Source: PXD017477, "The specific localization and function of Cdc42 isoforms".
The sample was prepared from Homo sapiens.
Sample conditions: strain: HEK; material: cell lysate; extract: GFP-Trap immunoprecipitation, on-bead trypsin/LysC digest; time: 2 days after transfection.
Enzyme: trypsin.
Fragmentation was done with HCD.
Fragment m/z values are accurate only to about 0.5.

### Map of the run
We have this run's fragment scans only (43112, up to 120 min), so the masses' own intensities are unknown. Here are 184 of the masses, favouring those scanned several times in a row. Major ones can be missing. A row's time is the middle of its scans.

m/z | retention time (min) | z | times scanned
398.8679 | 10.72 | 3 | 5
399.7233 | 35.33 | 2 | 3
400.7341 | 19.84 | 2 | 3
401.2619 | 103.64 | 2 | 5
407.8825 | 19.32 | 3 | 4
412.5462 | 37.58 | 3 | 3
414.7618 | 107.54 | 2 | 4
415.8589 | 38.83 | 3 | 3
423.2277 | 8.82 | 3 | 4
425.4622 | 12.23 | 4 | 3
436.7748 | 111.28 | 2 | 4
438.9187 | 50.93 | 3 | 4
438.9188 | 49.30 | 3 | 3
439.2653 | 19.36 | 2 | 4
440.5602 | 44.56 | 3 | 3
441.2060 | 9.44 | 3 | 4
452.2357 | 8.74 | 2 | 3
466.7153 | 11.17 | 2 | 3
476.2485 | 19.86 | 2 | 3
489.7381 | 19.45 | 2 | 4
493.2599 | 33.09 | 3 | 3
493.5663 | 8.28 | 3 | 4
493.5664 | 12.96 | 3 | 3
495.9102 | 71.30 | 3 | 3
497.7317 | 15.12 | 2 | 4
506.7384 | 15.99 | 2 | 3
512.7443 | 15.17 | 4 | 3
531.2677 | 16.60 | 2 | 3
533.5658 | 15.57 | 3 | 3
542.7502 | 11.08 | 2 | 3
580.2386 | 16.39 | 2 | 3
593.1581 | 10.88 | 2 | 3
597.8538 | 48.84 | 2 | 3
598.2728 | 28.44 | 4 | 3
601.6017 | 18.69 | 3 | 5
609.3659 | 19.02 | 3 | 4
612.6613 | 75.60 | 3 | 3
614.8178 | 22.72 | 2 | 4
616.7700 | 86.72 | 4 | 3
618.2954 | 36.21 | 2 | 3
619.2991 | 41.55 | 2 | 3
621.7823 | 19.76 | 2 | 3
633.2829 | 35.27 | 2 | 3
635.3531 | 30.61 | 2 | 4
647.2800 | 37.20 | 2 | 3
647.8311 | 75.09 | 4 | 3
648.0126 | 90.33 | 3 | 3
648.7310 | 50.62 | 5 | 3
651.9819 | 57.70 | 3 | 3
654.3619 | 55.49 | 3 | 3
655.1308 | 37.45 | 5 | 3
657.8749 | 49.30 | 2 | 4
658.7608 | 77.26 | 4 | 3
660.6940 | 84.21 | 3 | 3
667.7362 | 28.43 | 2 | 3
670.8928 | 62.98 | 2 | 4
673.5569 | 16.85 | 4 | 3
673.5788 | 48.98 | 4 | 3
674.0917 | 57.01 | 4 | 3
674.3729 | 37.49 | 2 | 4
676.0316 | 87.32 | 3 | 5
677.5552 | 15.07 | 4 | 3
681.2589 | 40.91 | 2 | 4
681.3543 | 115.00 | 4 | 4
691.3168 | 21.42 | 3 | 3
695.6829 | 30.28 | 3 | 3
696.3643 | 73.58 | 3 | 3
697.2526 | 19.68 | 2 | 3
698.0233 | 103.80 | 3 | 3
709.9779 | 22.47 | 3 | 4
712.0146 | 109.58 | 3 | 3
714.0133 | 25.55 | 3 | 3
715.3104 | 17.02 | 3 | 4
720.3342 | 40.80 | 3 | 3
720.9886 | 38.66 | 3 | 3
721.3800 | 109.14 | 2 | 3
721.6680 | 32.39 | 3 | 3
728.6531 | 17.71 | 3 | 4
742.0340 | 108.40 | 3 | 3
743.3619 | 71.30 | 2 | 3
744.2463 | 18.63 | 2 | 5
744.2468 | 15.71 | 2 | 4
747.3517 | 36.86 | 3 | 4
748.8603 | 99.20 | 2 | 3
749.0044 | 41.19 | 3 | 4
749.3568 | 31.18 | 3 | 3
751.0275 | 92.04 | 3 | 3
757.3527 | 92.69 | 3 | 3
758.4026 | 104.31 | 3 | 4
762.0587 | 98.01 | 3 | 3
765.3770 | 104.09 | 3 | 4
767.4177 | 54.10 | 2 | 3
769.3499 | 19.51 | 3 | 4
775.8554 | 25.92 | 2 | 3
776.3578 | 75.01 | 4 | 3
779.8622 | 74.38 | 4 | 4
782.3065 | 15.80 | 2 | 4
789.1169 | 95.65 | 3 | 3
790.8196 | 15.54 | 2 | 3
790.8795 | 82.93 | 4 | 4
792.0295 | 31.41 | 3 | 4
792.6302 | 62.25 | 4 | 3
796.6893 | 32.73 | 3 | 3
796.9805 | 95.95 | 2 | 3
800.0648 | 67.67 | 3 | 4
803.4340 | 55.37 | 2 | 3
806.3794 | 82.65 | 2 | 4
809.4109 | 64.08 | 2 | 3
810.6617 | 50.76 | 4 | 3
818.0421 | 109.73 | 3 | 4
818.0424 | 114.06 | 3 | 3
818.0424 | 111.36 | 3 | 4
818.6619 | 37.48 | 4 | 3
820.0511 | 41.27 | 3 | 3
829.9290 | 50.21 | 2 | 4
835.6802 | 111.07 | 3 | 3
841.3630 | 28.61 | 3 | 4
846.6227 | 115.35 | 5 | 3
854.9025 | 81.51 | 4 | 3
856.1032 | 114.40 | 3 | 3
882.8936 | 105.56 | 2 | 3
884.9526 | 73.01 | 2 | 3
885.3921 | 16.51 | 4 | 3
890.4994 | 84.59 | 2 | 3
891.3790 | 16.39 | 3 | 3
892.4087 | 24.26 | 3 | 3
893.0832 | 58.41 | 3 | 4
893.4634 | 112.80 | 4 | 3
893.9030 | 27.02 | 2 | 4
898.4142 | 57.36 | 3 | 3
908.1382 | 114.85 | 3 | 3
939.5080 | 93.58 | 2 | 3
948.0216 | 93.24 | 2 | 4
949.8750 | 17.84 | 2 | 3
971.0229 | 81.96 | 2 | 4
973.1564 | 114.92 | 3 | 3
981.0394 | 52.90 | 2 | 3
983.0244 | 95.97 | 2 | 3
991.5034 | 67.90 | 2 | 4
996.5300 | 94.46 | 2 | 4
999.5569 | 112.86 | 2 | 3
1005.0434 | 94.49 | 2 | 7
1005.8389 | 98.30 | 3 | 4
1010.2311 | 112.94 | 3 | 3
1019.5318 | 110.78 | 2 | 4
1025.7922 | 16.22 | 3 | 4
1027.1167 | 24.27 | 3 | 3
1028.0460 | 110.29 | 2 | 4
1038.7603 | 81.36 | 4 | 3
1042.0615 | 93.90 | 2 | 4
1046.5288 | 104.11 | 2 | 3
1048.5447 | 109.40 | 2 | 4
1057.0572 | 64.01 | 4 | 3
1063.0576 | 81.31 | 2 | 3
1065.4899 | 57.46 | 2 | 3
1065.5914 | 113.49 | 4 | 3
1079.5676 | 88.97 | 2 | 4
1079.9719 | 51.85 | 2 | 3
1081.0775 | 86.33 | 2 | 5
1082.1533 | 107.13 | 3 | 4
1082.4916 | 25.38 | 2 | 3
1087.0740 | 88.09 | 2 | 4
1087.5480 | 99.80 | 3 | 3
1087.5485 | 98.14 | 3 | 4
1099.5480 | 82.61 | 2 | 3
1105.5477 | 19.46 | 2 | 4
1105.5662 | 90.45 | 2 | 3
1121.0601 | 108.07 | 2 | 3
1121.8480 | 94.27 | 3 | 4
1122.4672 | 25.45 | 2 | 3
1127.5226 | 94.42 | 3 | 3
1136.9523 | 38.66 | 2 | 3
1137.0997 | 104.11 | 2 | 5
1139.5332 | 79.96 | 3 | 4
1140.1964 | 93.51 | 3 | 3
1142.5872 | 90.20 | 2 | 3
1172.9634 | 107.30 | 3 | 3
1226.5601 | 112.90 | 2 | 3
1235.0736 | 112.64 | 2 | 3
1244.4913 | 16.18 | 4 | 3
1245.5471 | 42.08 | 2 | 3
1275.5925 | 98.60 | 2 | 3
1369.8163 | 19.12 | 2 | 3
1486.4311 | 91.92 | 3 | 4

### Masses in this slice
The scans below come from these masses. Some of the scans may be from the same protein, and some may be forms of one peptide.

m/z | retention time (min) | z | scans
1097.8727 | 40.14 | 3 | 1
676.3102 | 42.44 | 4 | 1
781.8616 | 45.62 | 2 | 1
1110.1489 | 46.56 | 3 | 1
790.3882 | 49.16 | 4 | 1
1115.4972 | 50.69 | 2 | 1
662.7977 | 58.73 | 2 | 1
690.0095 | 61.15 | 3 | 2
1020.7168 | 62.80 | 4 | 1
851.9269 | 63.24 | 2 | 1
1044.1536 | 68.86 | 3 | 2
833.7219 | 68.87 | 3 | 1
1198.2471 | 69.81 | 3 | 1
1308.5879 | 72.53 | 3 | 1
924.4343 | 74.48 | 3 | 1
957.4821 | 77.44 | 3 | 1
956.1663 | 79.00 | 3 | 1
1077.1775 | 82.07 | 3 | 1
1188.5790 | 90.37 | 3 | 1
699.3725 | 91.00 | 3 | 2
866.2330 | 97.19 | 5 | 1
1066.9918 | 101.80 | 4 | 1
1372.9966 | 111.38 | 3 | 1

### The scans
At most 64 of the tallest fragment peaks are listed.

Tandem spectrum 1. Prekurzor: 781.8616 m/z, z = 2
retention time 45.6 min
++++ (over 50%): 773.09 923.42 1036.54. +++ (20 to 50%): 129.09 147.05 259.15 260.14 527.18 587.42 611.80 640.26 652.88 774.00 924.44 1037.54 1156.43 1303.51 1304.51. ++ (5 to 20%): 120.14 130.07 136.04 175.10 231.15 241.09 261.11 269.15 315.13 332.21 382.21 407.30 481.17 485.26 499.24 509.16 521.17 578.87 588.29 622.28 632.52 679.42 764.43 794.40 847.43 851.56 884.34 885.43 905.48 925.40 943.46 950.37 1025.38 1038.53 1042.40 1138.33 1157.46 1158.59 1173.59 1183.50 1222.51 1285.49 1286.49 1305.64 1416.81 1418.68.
ID: EEMHLEDSANFIK
Certainty: 0.99
Fragment assignments: 120.14 immonium F, 129.09 y1-H2O, 147.05 y1, 231.15 a2, 241.09 b2-H2O, 259.15 b2, 260.14 y2, 407.30 y3, 499.24 a4, 509.16 b4-H2O, 521.17 y4, 527.18 b4, 587.42 y10^2, 622.28 b5-H2O, 640.26 b5, 652.88 y11^2, 679.42 y6, 773.09 p-H2O^2, 794.40 y7, 884.34 b7, 885.43 b7 13C, 905.48 y8-H2O, 923.42 y8, 924.44 y8 13C, 943.46 a8, 1025.38 b9-NH3, 1036.54 y9, 1037.54 y9 13C, 1042.40 b9, 1156.43 b10, 1157.46 b10 13C, 1173.59 y10, 1285.49 b11-H2O, 1303.51 b11, 1304.51 y11, 1305.64 y11 13C

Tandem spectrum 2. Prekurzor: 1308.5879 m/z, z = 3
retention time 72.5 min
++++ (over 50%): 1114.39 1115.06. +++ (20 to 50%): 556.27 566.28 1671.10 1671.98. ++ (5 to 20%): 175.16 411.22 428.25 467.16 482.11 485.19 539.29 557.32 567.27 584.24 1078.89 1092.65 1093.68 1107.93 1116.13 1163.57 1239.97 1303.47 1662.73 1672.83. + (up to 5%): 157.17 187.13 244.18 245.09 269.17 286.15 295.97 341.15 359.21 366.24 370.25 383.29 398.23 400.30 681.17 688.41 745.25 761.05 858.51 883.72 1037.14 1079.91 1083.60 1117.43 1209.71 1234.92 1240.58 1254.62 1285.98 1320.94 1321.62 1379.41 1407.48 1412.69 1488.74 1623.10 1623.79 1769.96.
ID: AGLGEGVPPGNYGNYGYANSGYSACEEENERLTESLR
Certainty: 0.90
Fragment assignments: 157.17 y1-H2O, 175.16 y1, 428.25 b5, 467.16 b6-H2O, 485.19 b6, 556.27 a7, 566.28 b7-H2O, 567.27 b7-H2O 13C, 584.24 b7, 681.17 b8, 688.41 y11^2, 1037.14 y18^2, 1114.39 y30^3 or b23-H2O^2, 1117.43 y9, 1239.97 y22^2, 1671.10 y30^2

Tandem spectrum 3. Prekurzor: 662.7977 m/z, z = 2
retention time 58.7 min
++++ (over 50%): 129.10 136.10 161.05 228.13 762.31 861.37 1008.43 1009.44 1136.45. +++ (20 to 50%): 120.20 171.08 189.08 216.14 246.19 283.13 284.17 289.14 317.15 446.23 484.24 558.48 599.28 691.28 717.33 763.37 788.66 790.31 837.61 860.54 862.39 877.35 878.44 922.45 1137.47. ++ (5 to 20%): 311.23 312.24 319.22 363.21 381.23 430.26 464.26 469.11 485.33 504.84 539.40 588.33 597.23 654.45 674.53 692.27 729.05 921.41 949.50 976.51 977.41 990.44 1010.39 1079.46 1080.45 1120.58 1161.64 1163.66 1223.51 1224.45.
ID: TSGAFVYDCSKF
Certainty: 0.90
Fragment assignments: 120.20 immonium F, 136.10 immonium Y, 161.05 a2, 171.08 b2-H2O, 189.08 b2, 228.13 b3-H2O, 246.19 b3, 289.14 a4, 317.15 b4, 363.21 y3-H2O, 381.23 y3, 446.23 b5-H2O, 464.26 b5, 484.24 y4, 504.84 y8^2, 599.28 y5, 762.31 y6, 763.37 y6 13C, 861.37 y7, 862.39 y7 13C, 990.44 y8-H2O, 1008.43 y8, 1009.44 y8 13C, 1079.46 y9, 1080.45 y9 13C, 1136.45 y10, 1137.47 y10 13C, 1223.51 y11, 1224.45 y11 13C

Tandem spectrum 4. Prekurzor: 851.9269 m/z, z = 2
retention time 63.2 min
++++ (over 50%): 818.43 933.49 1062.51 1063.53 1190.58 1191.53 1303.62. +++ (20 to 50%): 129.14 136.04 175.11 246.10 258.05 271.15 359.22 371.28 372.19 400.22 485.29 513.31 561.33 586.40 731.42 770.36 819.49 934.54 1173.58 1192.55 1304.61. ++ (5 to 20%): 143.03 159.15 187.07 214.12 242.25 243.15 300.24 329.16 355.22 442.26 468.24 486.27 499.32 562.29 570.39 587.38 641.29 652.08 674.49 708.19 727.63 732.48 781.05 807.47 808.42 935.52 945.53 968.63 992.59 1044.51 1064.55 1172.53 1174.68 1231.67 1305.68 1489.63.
ID: AAAGELQEDSGLCVLAR
Certainty: 0.90
Fragment assignments: 143.03 b2, 175.11 y1, 214.12 b3, 246.10 y2, 271.15 b4, 359.22 y3, 372.19 a5, 400.22 b5, 485.29 a6, 513.31 b6, 561.33 y5, 562.29 y5 13C, 641.29 b7, 674.49 y6, 731.42 y7, 732.48 y7 13C, 770.36 b8, 781.05 y15^2, 818.43 y8, 819.49 y8 13C, 933.49 y9, 934.54 y9 13C, 1044.51 y10-H2O, 1062.51 y10, 1063.53 y10 13C, 1172.53 y11-H2O, 1173.58 y11-NH3, 1174.68 y11-NH3 13C, 1190.58 y11, 1191.53 y11 13C, 1303.62 y12, 1304.61 y12 13C, 1489.63 y14

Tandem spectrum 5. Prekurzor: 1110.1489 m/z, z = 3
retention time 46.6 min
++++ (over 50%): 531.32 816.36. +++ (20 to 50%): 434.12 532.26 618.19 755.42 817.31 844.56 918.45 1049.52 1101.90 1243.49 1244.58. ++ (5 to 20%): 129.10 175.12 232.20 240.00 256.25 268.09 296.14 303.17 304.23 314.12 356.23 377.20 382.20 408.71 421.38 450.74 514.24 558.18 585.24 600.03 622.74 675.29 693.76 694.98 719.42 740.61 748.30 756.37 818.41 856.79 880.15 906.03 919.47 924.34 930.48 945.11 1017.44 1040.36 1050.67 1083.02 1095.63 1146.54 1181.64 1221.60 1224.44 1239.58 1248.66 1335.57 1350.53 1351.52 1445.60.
ID: RVEELQYMGDESSANSSSDPESNPTSPMAGR
Certainty: 0.99
Fragment assignments: 129.10 a1, 175.12 y1, 232.20 y2, 256.25 b2, 303.17 y3, 314.12 b5^2, 408.71 y8^2, 434.12 y4, 514.24 b4, 531.32 y5, 532.26 y5 13C, 618.19 y6, 719.42 y7 or b12^2, 755.42 b6, 756.37 b6 13C, 816.36 y8, 817.31 y8 13C, 918.45 b7, 919.47 b7 13C, 930.48 y9, 1017.44 y10, 1049.52 b8, 1050.67 b8 13C, 1083.02 b20-H2O^2, 1146.54 y11, 1221.60 b10, 1243.49 y12, 1244.58 y12 13C, 1350.53 b11, 1445.60 y14

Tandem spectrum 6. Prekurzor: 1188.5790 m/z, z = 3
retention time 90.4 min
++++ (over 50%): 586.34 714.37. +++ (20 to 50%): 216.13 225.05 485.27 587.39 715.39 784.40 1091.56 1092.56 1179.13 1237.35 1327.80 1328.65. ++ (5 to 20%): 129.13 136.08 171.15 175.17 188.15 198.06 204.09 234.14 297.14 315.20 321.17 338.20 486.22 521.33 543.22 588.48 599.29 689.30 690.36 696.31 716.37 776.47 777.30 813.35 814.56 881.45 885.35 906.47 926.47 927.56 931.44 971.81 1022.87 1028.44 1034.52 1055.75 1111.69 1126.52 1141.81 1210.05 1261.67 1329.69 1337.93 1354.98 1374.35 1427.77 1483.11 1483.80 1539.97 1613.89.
ID: SHLNFSMLESPALHCQPSTSSAFPIGSSGFSLVK
Certainty: 0.90
Fragment assignments: 129.13 y1-H2O, 225.05 b2, 297.14 y5^2, 338.20 b3, 599.29 b5, 714.37 b13^2, 881.45 y9, 885.35 y18^2, 1091.56 y11, 1092.56 y11 13C, 1210.05 y24^2, 1237.35 b23^2, 1374.35 y27^2, 1427.77 b13, 1483.11 y29^2, 1483.80 y15, 1613.89 y31^2

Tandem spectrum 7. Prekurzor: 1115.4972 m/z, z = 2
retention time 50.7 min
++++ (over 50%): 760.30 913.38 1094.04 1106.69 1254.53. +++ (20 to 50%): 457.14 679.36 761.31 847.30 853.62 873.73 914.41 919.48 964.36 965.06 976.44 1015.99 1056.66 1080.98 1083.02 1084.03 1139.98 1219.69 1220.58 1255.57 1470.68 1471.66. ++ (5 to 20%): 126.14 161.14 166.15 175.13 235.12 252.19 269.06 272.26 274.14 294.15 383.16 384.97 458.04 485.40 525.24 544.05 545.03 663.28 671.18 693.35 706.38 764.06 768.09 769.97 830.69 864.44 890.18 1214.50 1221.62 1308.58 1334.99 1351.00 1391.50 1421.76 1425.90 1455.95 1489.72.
ID: [+42.0106]-MEERGDSEPTPGCSGLGPGGVR
Certainty: 0.90
Fragment assignments: 175.13 y1, 274.14 y2, 485.40 y5, 525.24 y6-NH3, 760.30 b6, 761.31 b6 13C, 847.30 b7, 964.36 y20^2, 976.44 b8, 1056.66 y12, 1106.69 p-H2O^2, 1254.53 y14, 1255.57 y14 13C, 1470.68 y16, 1471.66 y16 13C

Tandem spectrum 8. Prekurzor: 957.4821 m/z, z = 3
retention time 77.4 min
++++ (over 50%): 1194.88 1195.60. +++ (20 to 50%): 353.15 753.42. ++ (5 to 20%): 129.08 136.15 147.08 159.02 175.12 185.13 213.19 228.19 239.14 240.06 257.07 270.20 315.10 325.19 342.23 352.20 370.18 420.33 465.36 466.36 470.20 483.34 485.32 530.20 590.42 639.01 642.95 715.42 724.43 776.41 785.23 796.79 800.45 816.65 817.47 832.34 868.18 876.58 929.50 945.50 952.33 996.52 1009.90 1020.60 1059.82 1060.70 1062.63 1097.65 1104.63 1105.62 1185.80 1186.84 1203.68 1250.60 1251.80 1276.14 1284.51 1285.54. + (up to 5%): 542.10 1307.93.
ID: QQLLPPFPSLHQSLPQNQCYMATTK
Certainty: 0.90
Fragment assignments: 129.08 y1-H2O or b2^2, 136.15 immonium Y, 147.08 y1, 175.12 y3^2, 239.14 b2-H2O, 240.06 b2-NH3, 257.07 b2, 342.23 a3, 352.20 b3-H2O, 353.15 b3-NH3, 370.18 b3, 420.33 y4, 483.34 b4, 530.20 y9^2, 642.95 y11^2, 796.79 y21^3, 945.50 y8, 1097.65 y19^2, 1104.63 b10-NH3, 1105.62 b10-NH3 13C, 1194.88 y21^2, 1284.51 y11, 1285.54 y11 13C, 1307.93 y23^2

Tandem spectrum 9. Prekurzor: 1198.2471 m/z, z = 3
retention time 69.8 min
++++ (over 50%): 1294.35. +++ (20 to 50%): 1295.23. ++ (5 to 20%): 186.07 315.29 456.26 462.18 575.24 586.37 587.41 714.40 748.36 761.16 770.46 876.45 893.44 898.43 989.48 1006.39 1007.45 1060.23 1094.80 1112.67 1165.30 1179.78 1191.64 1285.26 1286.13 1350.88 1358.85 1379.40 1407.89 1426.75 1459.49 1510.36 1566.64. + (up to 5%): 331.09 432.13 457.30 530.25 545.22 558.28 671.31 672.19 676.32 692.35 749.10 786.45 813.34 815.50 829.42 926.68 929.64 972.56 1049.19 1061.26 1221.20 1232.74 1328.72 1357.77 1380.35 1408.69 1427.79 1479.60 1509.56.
ID: NAEFLTCNIPTSNASNNMVTTEKVENGQEPVIK
Certainty: 0.90
Fragment assignments: 186.07 b2, 315.29 b3, 456.26 y4, 457.30 y4 13C, 462.18 b4, 558.28 b5-NH3, 575.24 b5, 676.32 b6, 770.46 y7, 786.45 y14^2, 876.45 b8-NH3, 893.44 b8, 989.48 b9-NH3, 1006.39 b9, 1007.45 b9 13C, 1285.26 y24-H2O^2, 1294.35 y24^2, 1350.88 y25^2, 1407.89 y26^2, 1459.49 y27^2

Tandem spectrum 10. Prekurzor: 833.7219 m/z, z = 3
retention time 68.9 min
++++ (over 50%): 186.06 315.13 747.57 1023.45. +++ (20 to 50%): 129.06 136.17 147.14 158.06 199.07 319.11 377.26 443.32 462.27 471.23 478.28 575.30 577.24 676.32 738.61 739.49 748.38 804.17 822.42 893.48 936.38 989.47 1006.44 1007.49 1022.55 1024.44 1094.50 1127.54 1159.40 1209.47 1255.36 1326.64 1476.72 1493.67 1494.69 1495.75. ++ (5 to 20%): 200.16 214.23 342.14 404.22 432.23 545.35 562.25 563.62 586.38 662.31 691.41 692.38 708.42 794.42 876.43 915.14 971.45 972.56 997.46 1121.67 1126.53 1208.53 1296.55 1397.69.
Against scan 9, the neutral mass is about 1093.58 Da lighter. Shared peaks include scan 9's b2, b3, b4, b5, b6, b8 and b9. Shifted by that mass, divided by the ion's charge: scan 9's y24^2 to 747.57 (y14^2 here), y25^2 to 804.17 (y15^2 here).
ID: NAEFLTCNIPTSNASNNMVTTEK
Certainty: 0.90
Fragment assignments: 129.06 y1-H2O, 147.14 y1, 158.06 a2, 186.06 b2, 315.13 b3, 377.26 y3, 462.27 b4, 478.28 y4, 575.30 b5, 577.24 y5, 676.32 b6, 691.41 y6-NH3, 708.42 y6, 747.57 y14^2, 804.17 y15^2, 822.42 y7, 876.43 b8-NH3, 893.48 b8, 936.38 y8, 989.47 b9-NH3, 1006.44 b9, 1023.45 y9, 1024.44 y9 13C, 1094.50 y10, 1208.53 y11, 1476.72 b14, 1493.67 y14, 1494.69 y14 13C

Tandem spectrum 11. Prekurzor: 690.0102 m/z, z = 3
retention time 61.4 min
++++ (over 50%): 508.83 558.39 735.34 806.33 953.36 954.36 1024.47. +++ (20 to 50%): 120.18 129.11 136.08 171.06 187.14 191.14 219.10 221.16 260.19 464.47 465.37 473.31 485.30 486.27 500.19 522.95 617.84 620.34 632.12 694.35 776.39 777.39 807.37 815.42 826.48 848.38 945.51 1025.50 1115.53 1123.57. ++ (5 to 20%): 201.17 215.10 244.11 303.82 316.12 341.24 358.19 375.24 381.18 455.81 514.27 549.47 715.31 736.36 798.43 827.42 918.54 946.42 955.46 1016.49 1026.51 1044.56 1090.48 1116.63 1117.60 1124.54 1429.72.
ID: DKHPPELQVAFADCAADIK
Certainty: 0.90
Fragment assignments: 120.18 immonium F, 129.11 y1-H2O, 191.14 b3^2, 244.11 b2, 260.19 y2, 358.19 y3-NH3, 375.24 y3, 381.18 b3, 473.31 b8^2, 514.27 b9-NH3^2 or b9-H2O^2, 522.95 b9^2, 549.47 b10-H2O^2, 558.39 b10^2, 620.34 y6, 632.12 b11^2, 735.34 y7, 736.36 y7 13C, 776.39 b14^2, 806.33 y8, 807.37 y8 13C, 945.51 b8, 946.42 b8 13C, 953.36 y9, 954.36 y9 13C, 1024.47 y10, 1025.50 y10 13C, 1044.56 b9, 1115.53 b10, 1116.63 b10 13C, 1123.57 y11, 1124.54 y11 13C

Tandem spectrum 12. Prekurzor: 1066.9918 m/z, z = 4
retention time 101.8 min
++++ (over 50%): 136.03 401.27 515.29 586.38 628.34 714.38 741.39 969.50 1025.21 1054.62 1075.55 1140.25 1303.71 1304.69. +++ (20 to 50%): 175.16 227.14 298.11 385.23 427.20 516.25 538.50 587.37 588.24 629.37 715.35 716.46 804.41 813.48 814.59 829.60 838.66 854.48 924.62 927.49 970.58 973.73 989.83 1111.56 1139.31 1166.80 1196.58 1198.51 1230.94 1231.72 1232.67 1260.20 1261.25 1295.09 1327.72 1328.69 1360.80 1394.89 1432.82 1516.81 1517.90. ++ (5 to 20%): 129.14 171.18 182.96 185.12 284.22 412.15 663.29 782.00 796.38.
ID: AVLQWTKHDDSSDNFCEADDIQSPEAEYVDLLLNPER picked at isotope +2
Certainty: 0.55
Other possibilities: AVLQWTKHDDSSDN[+0.9840]FCEADDIQSPEAEYVDLLLNPER picked at isotope +1 (0.30)
The extra dalton could be deamidation or an isotope peak.
Fragment assignments, assuming the first: 136.03 immonium Y, 171.18 b2, 175.16 y1, 284.22 b3, 401.27 y3, 412.15 b4, 515.29 y4, 516.25 y4 13C, 628.34 y5, 629.37 y5 13C, 716.46 y12^2, 741.39 y6, 829.60 y14^2, 854.48 y7, 924.62 b16^2, 969.50 y8, 970.58 y8 13C, 1139.31 b20^2, 1231.72 y10, 1232.67 y10 13C, 1260.20 y22^2 or b22^2, 1303.71 b23^2, 1360.80 y11, 1516.81 b27^2

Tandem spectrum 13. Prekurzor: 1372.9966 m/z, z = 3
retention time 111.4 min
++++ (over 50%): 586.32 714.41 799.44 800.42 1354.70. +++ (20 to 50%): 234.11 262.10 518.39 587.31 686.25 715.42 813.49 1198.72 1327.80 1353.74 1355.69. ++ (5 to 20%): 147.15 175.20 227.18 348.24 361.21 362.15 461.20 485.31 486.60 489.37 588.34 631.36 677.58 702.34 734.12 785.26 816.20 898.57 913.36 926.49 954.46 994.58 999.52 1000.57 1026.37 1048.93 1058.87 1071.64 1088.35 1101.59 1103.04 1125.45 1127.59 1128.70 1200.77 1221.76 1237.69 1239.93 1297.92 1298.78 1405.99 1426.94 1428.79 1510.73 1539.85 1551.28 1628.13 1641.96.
ID: NFVEN[+0.9840]FCAITGQSLNHVLCNQDSDLPEGATVPALGLSNK
Certainty: 0.45
Other possibilities: NFVENFCAITGQSLNHVLCNQDSDLPEGATVPALGLSNK picked at isotope +1 (0.30); NFVENFCAITGQSLNHVLCN[+0.9840]QDSDLPEGATVPALGLSNK (0.05)
The extra dalton could be deamidation or an isotope peak.
Fragment assignments, assuming the first: 147.15 y1, 234.11 a2, 262.10 b2, 348.24 y3, 361.21 b3, 461.20 y4, 518.39 y5, 631.36 y6, 677.58 y14^2, 702.34 y7, 734.12 y15^2, 799.44 y8, 898.57 y9, 926.49 b8, 999.52 y10, 1088.35 y32^3, 1127.59 y12, 1239.93 y24^2, 1353.74 y14, 1539.85 y30^2

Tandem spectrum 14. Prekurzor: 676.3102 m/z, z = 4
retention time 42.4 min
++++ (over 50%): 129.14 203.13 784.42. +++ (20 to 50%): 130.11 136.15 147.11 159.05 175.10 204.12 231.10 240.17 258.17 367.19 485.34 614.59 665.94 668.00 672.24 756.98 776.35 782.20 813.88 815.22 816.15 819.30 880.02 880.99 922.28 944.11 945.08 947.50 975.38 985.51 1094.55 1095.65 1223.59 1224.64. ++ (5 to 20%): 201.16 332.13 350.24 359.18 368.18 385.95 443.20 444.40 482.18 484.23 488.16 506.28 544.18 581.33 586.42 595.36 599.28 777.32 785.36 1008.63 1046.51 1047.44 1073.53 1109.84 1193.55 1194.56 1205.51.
ID: TEQKEAEGAEWLHFASCGEDHTVK
Certainty: 0.90
Fragment assignments: 129.14 y1-H2O, 147.11 y1, 159.05 immonium W, 203.13 a2, 231.10 b2, 359.18 b3, 482.18 y13^3, 484.23 y4, 488.16 y9^2, 544.18 y14^3, 599.28 y5, 665.94 y12^2, 782.20 y21^3, 815.22 y14^2, 816.15 b7, 880.02 y15^2, 944.11 y17^2, 975.38 y9, 1008.63 y18^2, 1046.51 y10, 1047.44 y10 13C, 1073.53 b10, 1109.84 b20^2, 1193.55 y11, 1194.56 y11 13C

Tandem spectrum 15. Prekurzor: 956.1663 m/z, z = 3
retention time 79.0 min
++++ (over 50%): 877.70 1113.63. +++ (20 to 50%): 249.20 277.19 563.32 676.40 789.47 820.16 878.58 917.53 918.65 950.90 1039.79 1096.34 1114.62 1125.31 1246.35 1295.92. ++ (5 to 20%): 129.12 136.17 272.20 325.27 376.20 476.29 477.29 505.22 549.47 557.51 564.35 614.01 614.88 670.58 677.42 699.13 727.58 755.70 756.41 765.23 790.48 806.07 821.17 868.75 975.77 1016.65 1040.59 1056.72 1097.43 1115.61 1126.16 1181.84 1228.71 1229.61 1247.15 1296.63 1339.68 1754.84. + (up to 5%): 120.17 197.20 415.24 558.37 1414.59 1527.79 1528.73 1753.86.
ID: LYVELHRGEELGGGQDPVQLLSGFPR
Certainty: 0.99
Fragment assignments: 120.17 immonium F, 136.17 immonium Y, 249.20 a2, 272.20 y2, 277.19 b2, 376.20 b3, 476.29 y4, 505.22 b4, 549.47 b9^2, 557.51 y10^2, 563.32 y5, 564.35 y5 13C, 614.01 b10^2, 670.58 b11^2, 676.40 y6, 677.42 y6 13C, 789.47 y7, 790.48 y7 13C, 820.16 b15^2, 877.70 b16^2, 917.53 y8, 975.77 b18^2, 1016.65 y9, 1039.79 b19^2, 1056.72 y20^2, 1096.34 b20^2, 1113.63 y10, 1114.62 y10 13C, 1125.31 y21^2, 1181.84 y22^2, 1228.71 y11, 1229.61 y11 13C, 1246.35 y23^2, 1295.92 y24^2, 1527.79 y15, 1528.73 y15 13C, 1753.86 b16, 1754.84 b16 13C

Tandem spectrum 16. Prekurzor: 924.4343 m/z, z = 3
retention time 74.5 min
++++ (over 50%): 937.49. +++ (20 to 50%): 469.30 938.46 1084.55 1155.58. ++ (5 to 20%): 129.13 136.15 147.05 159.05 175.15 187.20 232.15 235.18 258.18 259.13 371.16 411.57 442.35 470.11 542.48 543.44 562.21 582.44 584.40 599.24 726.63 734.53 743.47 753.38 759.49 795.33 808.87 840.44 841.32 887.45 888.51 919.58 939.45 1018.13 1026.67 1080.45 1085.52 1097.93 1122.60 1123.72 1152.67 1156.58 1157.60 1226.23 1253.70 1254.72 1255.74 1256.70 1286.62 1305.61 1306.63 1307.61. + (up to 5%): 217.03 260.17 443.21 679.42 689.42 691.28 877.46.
ID: IGLNNSPVNGNSSCQMAFPSSQSLYR
Certainty: 0.90
Fragment assignments: 136.15 immonium Y, 175.15 y1, 469.30 y8^2, 599.24 b6, 734.53 b15-H2O^2, 743.47 b15^2, 753.38 y6, 759.49 y13^2, 795.33 b8, 808.87 b16^2, 840.44 y7, 841.32 y7 13C, 937.49 y8, 938.46 y8 13C, 1080.45 b11, 1084.55 y9, 1085.52 y9 13C, 1155.58 y10, 1156.58 y10 13C, 1286.62 y11

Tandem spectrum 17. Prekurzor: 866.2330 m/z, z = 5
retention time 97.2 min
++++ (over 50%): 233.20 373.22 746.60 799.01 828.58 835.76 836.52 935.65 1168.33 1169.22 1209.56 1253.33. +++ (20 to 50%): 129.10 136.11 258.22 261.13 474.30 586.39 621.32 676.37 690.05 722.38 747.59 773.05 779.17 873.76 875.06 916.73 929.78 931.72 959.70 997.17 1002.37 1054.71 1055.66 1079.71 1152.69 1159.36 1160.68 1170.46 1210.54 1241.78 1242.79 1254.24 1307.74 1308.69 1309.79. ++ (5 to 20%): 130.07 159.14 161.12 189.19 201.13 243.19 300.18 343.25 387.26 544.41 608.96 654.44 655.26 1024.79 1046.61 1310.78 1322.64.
ID: STPGLRPQHLSGLEMIRDLCDGQLEGAEIGSTEITFTPEK picked at isotope +1
Certainty: 0.75
Other possibilities: STPGLRPQHLSGLEMIR[+0.9840]DLCDGQLEGAEIGSTEITFTPEK (0.05)
Fragment assignments, assuming the first: 129.10 y1-H2O, 161.12 a2, 189.19 b2, 258.22 a3 or y2-H2O, 343.25 b4, 373.22 y3, 474.30 y4, 544.41 b10^2, 621.32 y5, 722.38 y6, 835.76 y7 or b23^3, 873.76 b24^3, 916.73 b25^3, 935.65 b26^3, 1002.37 b28^3, 1152.69 y10, 1160.68 b21^2, 1209.56 y11, 1210.54 y11 13C, 1253.33 b23^2, 1309.79 b24^2, 1322.64 y12

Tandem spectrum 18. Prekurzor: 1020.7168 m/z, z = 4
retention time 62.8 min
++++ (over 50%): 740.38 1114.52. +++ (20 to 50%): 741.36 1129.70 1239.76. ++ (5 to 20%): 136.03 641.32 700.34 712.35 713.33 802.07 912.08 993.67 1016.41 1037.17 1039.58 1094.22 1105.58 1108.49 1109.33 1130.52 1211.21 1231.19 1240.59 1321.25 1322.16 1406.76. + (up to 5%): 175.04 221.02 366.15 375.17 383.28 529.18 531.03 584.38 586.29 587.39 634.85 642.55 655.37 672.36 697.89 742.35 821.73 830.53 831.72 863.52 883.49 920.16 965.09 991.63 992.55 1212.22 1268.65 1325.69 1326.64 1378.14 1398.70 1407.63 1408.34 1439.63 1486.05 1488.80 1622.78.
Relative to scan 2, the neutral mass is about 156.10 Da heavier. Recurring here: scan 2's y1, y18^2 and y22^2. Moved by the same mass: scan 2's b5 to 584.38 (b6 here), b6 to 641.32 (b7 here), b7 to 740.38 (b8 here).
ID: RAGLGEGVPPGNYGNYGYANSGYSACEEENERLTESLR
Certainty: 0.90
Fragment assignments: 136.03 immonium Y, 175.04 y1, 375.17 y3, 584.38 b6, 641.32 b7, 700.34 y6-H2O, 712.35 a8, 740.38 b8, 741.36 b8 13C, 802.07 b16^2, 830.53 b17^2, 883.49 y15^2, 912.08 b18^2, 965.09 y16^2, 991.63 b11, 992.55 b11 13C, 993.67 y17^2, 1016.41 p-H2O^4, 1037.17 y18^2, 1094.22 y19^2, 1105.58 b12, 1108.49 y30-H2O^3 or y30-NH3^3, 1114.52 y30^3, 1129.70 y20^2, 1211.21 y21^2, 1239.76 y22^2, 1268.65 b13, 1321.25 y23^2, 1325.69 b14, 1326.64 b14 13C, 1378.14 y24^2, 1406.76 y25^2, 1439.63 b15

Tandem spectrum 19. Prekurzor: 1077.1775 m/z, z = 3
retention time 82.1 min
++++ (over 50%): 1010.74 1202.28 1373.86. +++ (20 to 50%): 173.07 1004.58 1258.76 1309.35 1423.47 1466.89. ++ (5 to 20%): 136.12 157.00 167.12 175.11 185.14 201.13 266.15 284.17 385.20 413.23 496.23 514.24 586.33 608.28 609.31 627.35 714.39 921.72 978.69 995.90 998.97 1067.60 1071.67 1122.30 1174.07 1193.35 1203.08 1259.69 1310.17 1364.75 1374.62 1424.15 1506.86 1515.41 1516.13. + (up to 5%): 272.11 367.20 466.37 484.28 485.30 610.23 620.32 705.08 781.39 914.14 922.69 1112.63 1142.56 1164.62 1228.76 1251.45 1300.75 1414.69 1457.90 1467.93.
ID: SLPSVETLGCTSVICSDKTGT[-18.0106]LTTNQM[+15.9949]SVCR
Certainty: 0.10
Other possibilities: SLPSVETLGCTSVICSDKTGTLT[-18.0106]TNQM[+15.9949]SVCR (0.10); SLPSVETLGCTSVICSDKTGTLTT[-18.0106]NQM[+15.9949]SVCR (0.10); SLPSVETLGCTSVICSDKTGTLTTNQM[+15.9949]S[-18.0106]VCR (0.05)
These differ only in where the modification sits.
Fragment assignments, assuming the first: 173.07 a2, 175.11 y1, 201.13 b2, 367.20 b4-H2O, 385.20 b4, 466.37 b5-H2O, 484.28 b5, 609.31 y17-H2O^3 or y17-NH3^3, 714.39 b7, 978.69 y18^2, 1004.58 y29-H2O^3, 1010.74 y29^3, 1122.30 y21^2, 1164.62 y22-H2O^2, 1193.35 y23-H2O^2 or y23-NH3^2, 1202.28 y23^2, 1251.45 y11, 1258.76 y24^2, 1309.35 y25^2, 1364.75 y26-H2O^2, 1373.86 y26^2, 1423.47 y27^2, 1466.89 y28^2, 1515.41 y29^2

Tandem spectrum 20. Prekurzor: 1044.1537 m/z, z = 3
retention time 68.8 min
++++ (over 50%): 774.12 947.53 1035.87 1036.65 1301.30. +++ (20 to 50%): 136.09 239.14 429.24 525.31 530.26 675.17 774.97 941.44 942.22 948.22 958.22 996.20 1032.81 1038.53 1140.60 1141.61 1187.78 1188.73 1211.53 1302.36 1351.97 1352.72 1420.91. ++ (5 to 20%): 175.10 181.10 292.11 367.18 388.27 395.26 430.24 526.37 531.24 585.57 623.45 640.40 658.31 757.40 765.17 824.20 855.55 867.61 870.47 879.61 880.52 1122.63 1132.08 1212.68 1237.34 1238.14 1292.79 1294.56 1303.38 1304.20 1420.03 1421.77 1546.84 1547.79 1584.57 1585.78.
ID: YQHTGAVLDCAFYDPTHAWSGGLDHQLK
Certainty: 0.90
Fragment assignments: 136.09 immonium Y, 292.11 b2, 388.27 y3, 429.24 b3, 430.24 b3 13C, 525.31 y4, 526.37 y4 13C, 530.26 b4, 531.24 b4 13C, 623.45 y5-NH3, 640.40 y5, 658.31 b6, 757.40 b7, 774.12 y14^2, 867.61 y8, 870.47 b8, 947.53 y26^3, 996.20 b18^2, 1038.53 p-H2O^3, 1140.60 y10, 1141.61 y10 13C, 1187.78 y21^2, 1211.53 y11, 1212.68 y11 13C, 1237.34 y22^2 or b23-H2O^2, 1294.56 b24-H2O^2, 1301.30 y24^2, 1351.97 y25^2, 1420.03 y26^2, 1546.84 y14, 1547.79 y14 13C, 1584.57 b14

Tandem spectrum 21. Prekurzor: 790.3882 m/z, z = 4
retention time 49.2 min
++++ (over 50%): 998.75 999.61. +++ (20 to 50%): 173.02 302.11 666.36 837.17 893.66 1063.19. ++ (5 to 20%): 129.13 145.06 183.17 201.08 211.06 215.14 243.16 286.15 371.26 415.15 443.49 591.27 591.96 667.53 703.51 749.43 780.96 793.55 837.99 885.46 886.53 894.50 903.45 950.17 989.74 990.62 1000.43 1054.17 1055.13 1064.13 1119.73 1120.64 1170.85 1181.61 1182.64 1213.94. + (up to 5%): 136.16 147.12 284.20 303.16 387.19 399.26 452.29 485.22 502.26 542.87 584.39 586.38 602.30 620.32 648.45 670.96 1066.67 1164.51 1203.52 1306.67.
ID: TAELSGSSSTLEPIISSSAHHVTTVNSTNCK
Certainty: 0.90
Fragment assignments: 129.13 y1-H2O, 145.06 a2, 147.12 y1, 173.02 b2, 284.20 b3-H2O, 302.11 b3, 387.19 a4, 415.15 b4, 502.26 b5, 602.30 y11^2, 666.36 y6, 667.53 y6 13C, 670.96 y12^2, 793.55 y15^2, 837.17 y16^2, 893.66 y17^2, 903.45 b10-H2O, 950.17 y18^2, 989.74 y19-H2O^2, 998.75 y19^2, 1054.17 y20-H2O^2, 1063.19 y20^2, 1066.67 y10, 1119.73 y21^2, 1203.52 y11

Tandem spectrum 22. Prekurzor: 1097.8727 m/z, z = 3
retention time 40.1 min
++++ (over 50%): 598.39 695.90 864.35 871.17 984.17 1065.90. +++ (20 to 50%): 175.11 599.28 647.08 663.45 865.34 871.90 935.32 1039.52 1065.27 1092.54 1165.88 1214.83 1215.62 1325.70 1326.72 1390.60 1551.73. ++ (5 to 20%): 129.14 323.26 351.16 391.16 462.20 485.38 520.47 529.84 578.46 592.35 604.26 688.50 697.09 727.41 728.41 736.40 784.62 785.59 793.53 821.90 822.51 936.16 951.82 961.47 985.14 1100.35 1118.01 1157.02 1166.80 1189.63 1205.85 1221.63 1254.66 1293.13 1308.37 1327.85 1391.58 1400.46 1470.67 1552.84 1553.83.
ID: KYGGSVGSQPPPVAPEPGPVPSS(ph)PSQEPPTKR
Certainty: 0.90
Other possibilities: KYGGSVGSQPPPVAPEPGPVPS(ph)SPSQEPPTKR (0.05)
These differ only in where the modification sits.
Fragment assignments, assuming the first: 175.11 y1, 520.47 y9^2, 529.84 b11^2, 578.46 b12^2, 592.35 b6, 598.39 y5, 599.28 y5 13C, 663.45 b14^2, 695.90 y12^2, 727.41 y6, 728.41 y6 13C, 736.40 b8, 821.90 y16-H3PO4^2, 864.35 b9, 865.34 b9 13C, 871.17 y16^2, 935.32 y17^2, 951.82 b20^2, 961.47 b10, 984.17 y18^2, 1039.52 y9, 1065.27 p-H3PO4^3, 1118.01 y21^2 or b23-H2O^2, 1157.02 y22-H2O^2, 1165.88 y22^2 or y23-H3PO4^2, 1214.83 y23^2, 1254.66 b13, 1325.70 b14, 1326.72 b14 13C, 1390.60 y12, 1391.58 y12 13C, 1400.46 y27^2, 1551.73 b16, 1552.84 b16 13C

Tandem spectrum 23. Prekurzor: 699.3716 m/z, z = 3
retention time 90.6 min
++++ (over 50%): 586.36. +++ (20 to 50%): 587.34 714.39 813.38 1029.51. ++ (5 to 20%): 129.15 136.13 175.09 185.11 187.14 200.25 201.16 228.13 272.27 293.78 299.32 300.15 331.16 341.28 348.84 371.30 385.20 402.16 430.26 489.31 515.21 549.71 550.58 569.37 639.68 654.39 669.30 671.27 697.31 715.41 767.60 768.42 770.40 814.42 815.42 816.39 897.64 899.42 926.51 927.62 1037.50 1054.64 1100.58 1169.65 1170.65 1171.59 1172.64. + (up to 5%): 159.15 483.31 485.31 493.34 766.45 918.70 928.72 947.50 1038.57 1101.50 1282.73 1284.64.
ID: SLAAGVWEYPPNPKSRAPR
Certainty: 0.90
Fragment assignments: 136.13 immonium Y, 159.15 immonium W, 175.09 y1, 272.27 y2 or b3, 293.78 y5^2, 489.31 b9^2, 569.37 y5-NH3, 586.36 y5, 587.34 y5 13C, 714.39 y6, 715.41 y6 13C, 1171.59 b11, 1172.64 b11 13C, 1282.73 y11

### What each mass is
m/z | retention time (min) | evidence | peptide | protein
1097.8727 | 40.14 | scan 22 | KYGGSVGSQPPPVAPEPGPVPSS(ph)PSQEPPTKR (site uncertain) | UBXN1
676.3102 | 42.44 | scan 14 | TEQKEAEGAEWLHFASCGEDHTVK | ELP2
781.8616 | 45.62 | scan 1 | EEMHLEDSANFIK | ATP2A2
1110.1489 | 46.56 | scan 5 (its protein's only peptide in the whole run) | RVEELQYMGDESSANSSSDPESNPTSPMAGR | LARP6 (rests on one peptide)
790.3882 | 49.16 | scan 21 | TAELSGSSSTLEPIISSSAHHVTTVNSTNCK | NUP153
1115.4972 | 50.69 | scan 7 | [+42.0106]-MEERGDSEPTPGCSGLGPGGVR | TSEN15
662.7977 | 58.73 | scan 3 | TSGAFVYDCSKF | FOXC1
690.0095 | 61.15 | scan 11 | DKHPPELQVAFADCAADIK | PTCD3
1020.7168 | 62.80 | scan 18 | RAGLGEGVPPGNYGNYGYANSGYSACEEENERLTESLR | BET1
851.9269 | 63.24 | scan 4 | AAAGELQEDSGLCVLAR | EFHD2
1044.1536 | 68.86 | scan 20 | YQHTGAVLDCAFYDPTHAWSGGLDHQLK | BUB3
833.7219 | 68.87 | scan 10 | NAEFLTCNIPTSNASNNMVTTEK | ADAR
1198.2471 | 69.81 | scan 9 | NAEFLTCNIPTSNASNNMVTTEKVENGQEPVIK | ADAR
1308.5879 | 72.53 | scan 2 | AGLGEGVPPGNYGNYGYANSGYSACEEENERLTESLR | BET1
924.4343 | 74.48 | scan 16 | IGLNNSPVNGNSSCQMAFPSSQSLYR | FOXC1
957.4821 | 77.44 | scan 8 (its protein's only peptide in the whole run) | QQLLPPFPSLHQSLPQNQCYMATTK | EHMT1 (rests on one peptide)
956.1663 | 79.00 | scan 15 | LYVELHRGEELGGGQDPVQLLSGFPR | UBXN1
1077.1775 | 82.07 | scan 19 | SLPSVETLGCTSVICSDKTGT[-18.0106]LTTNQM[+15.9949]SVCR (only a guess) | ATP2A2 (or a close relative), if the peptide is right
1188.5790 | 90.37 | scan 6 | SHLNFSMLESPALHCQPSTSSAFPIGSSGFSLVK | NUP153
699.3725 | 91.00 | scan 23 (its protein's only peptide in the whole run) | SLAAGVWEYPPNPKSRAPR | GPBP1 (rests on one peptide)
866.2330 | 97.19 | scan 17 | STPGLRPQHLSGLEMIRDLCDGQLEGAEIGSTEITFTPEK picked at isotope +1 (modification uncertain) | RTCA
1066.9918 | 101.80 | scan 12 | AVLQWTKHDDSSDNFCEADDIQSPEAEYVDLLLNPER picked at isotope +2 (uncertain) | ERO1A
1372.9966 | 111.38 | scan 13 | NFVEN[+0.9840]FCAITGQSLNHVLCNQDSDLPEGATVPALGLSNK (only a guess) | ELP2, if the peptide is right

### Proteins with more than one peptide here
- Scans 2 and 18: 2 peptides of BET1 homolog (BET1, O15155). These scans cover residues 3-40 of its 118 residues.
- Scans 3 and 16: 2 peptides of Forkhead box protein C1 (FOXC1, Q12948). These scans cover residues 516-553 of its 553 residues.
- Scans 6 and 21: 2 peptides of Nuclear pore complex protein Nup153 (NUP153, P49790). These scans cover residues 134-167 and 556-586 of its 1475 residues.
- Scans 9 and 10: 2 peptides of Double-stranded RNA-specific adenosine deaminase (ADAR, P55265). These scans cover residues 386-418 of its 1226 residues.
- Scans 15 and 22: 2 peptides of UBX domain-containing protein 1 (UBXN1, Q04323). These scans cover residues 178-209 and 241-266 of its 297 residues.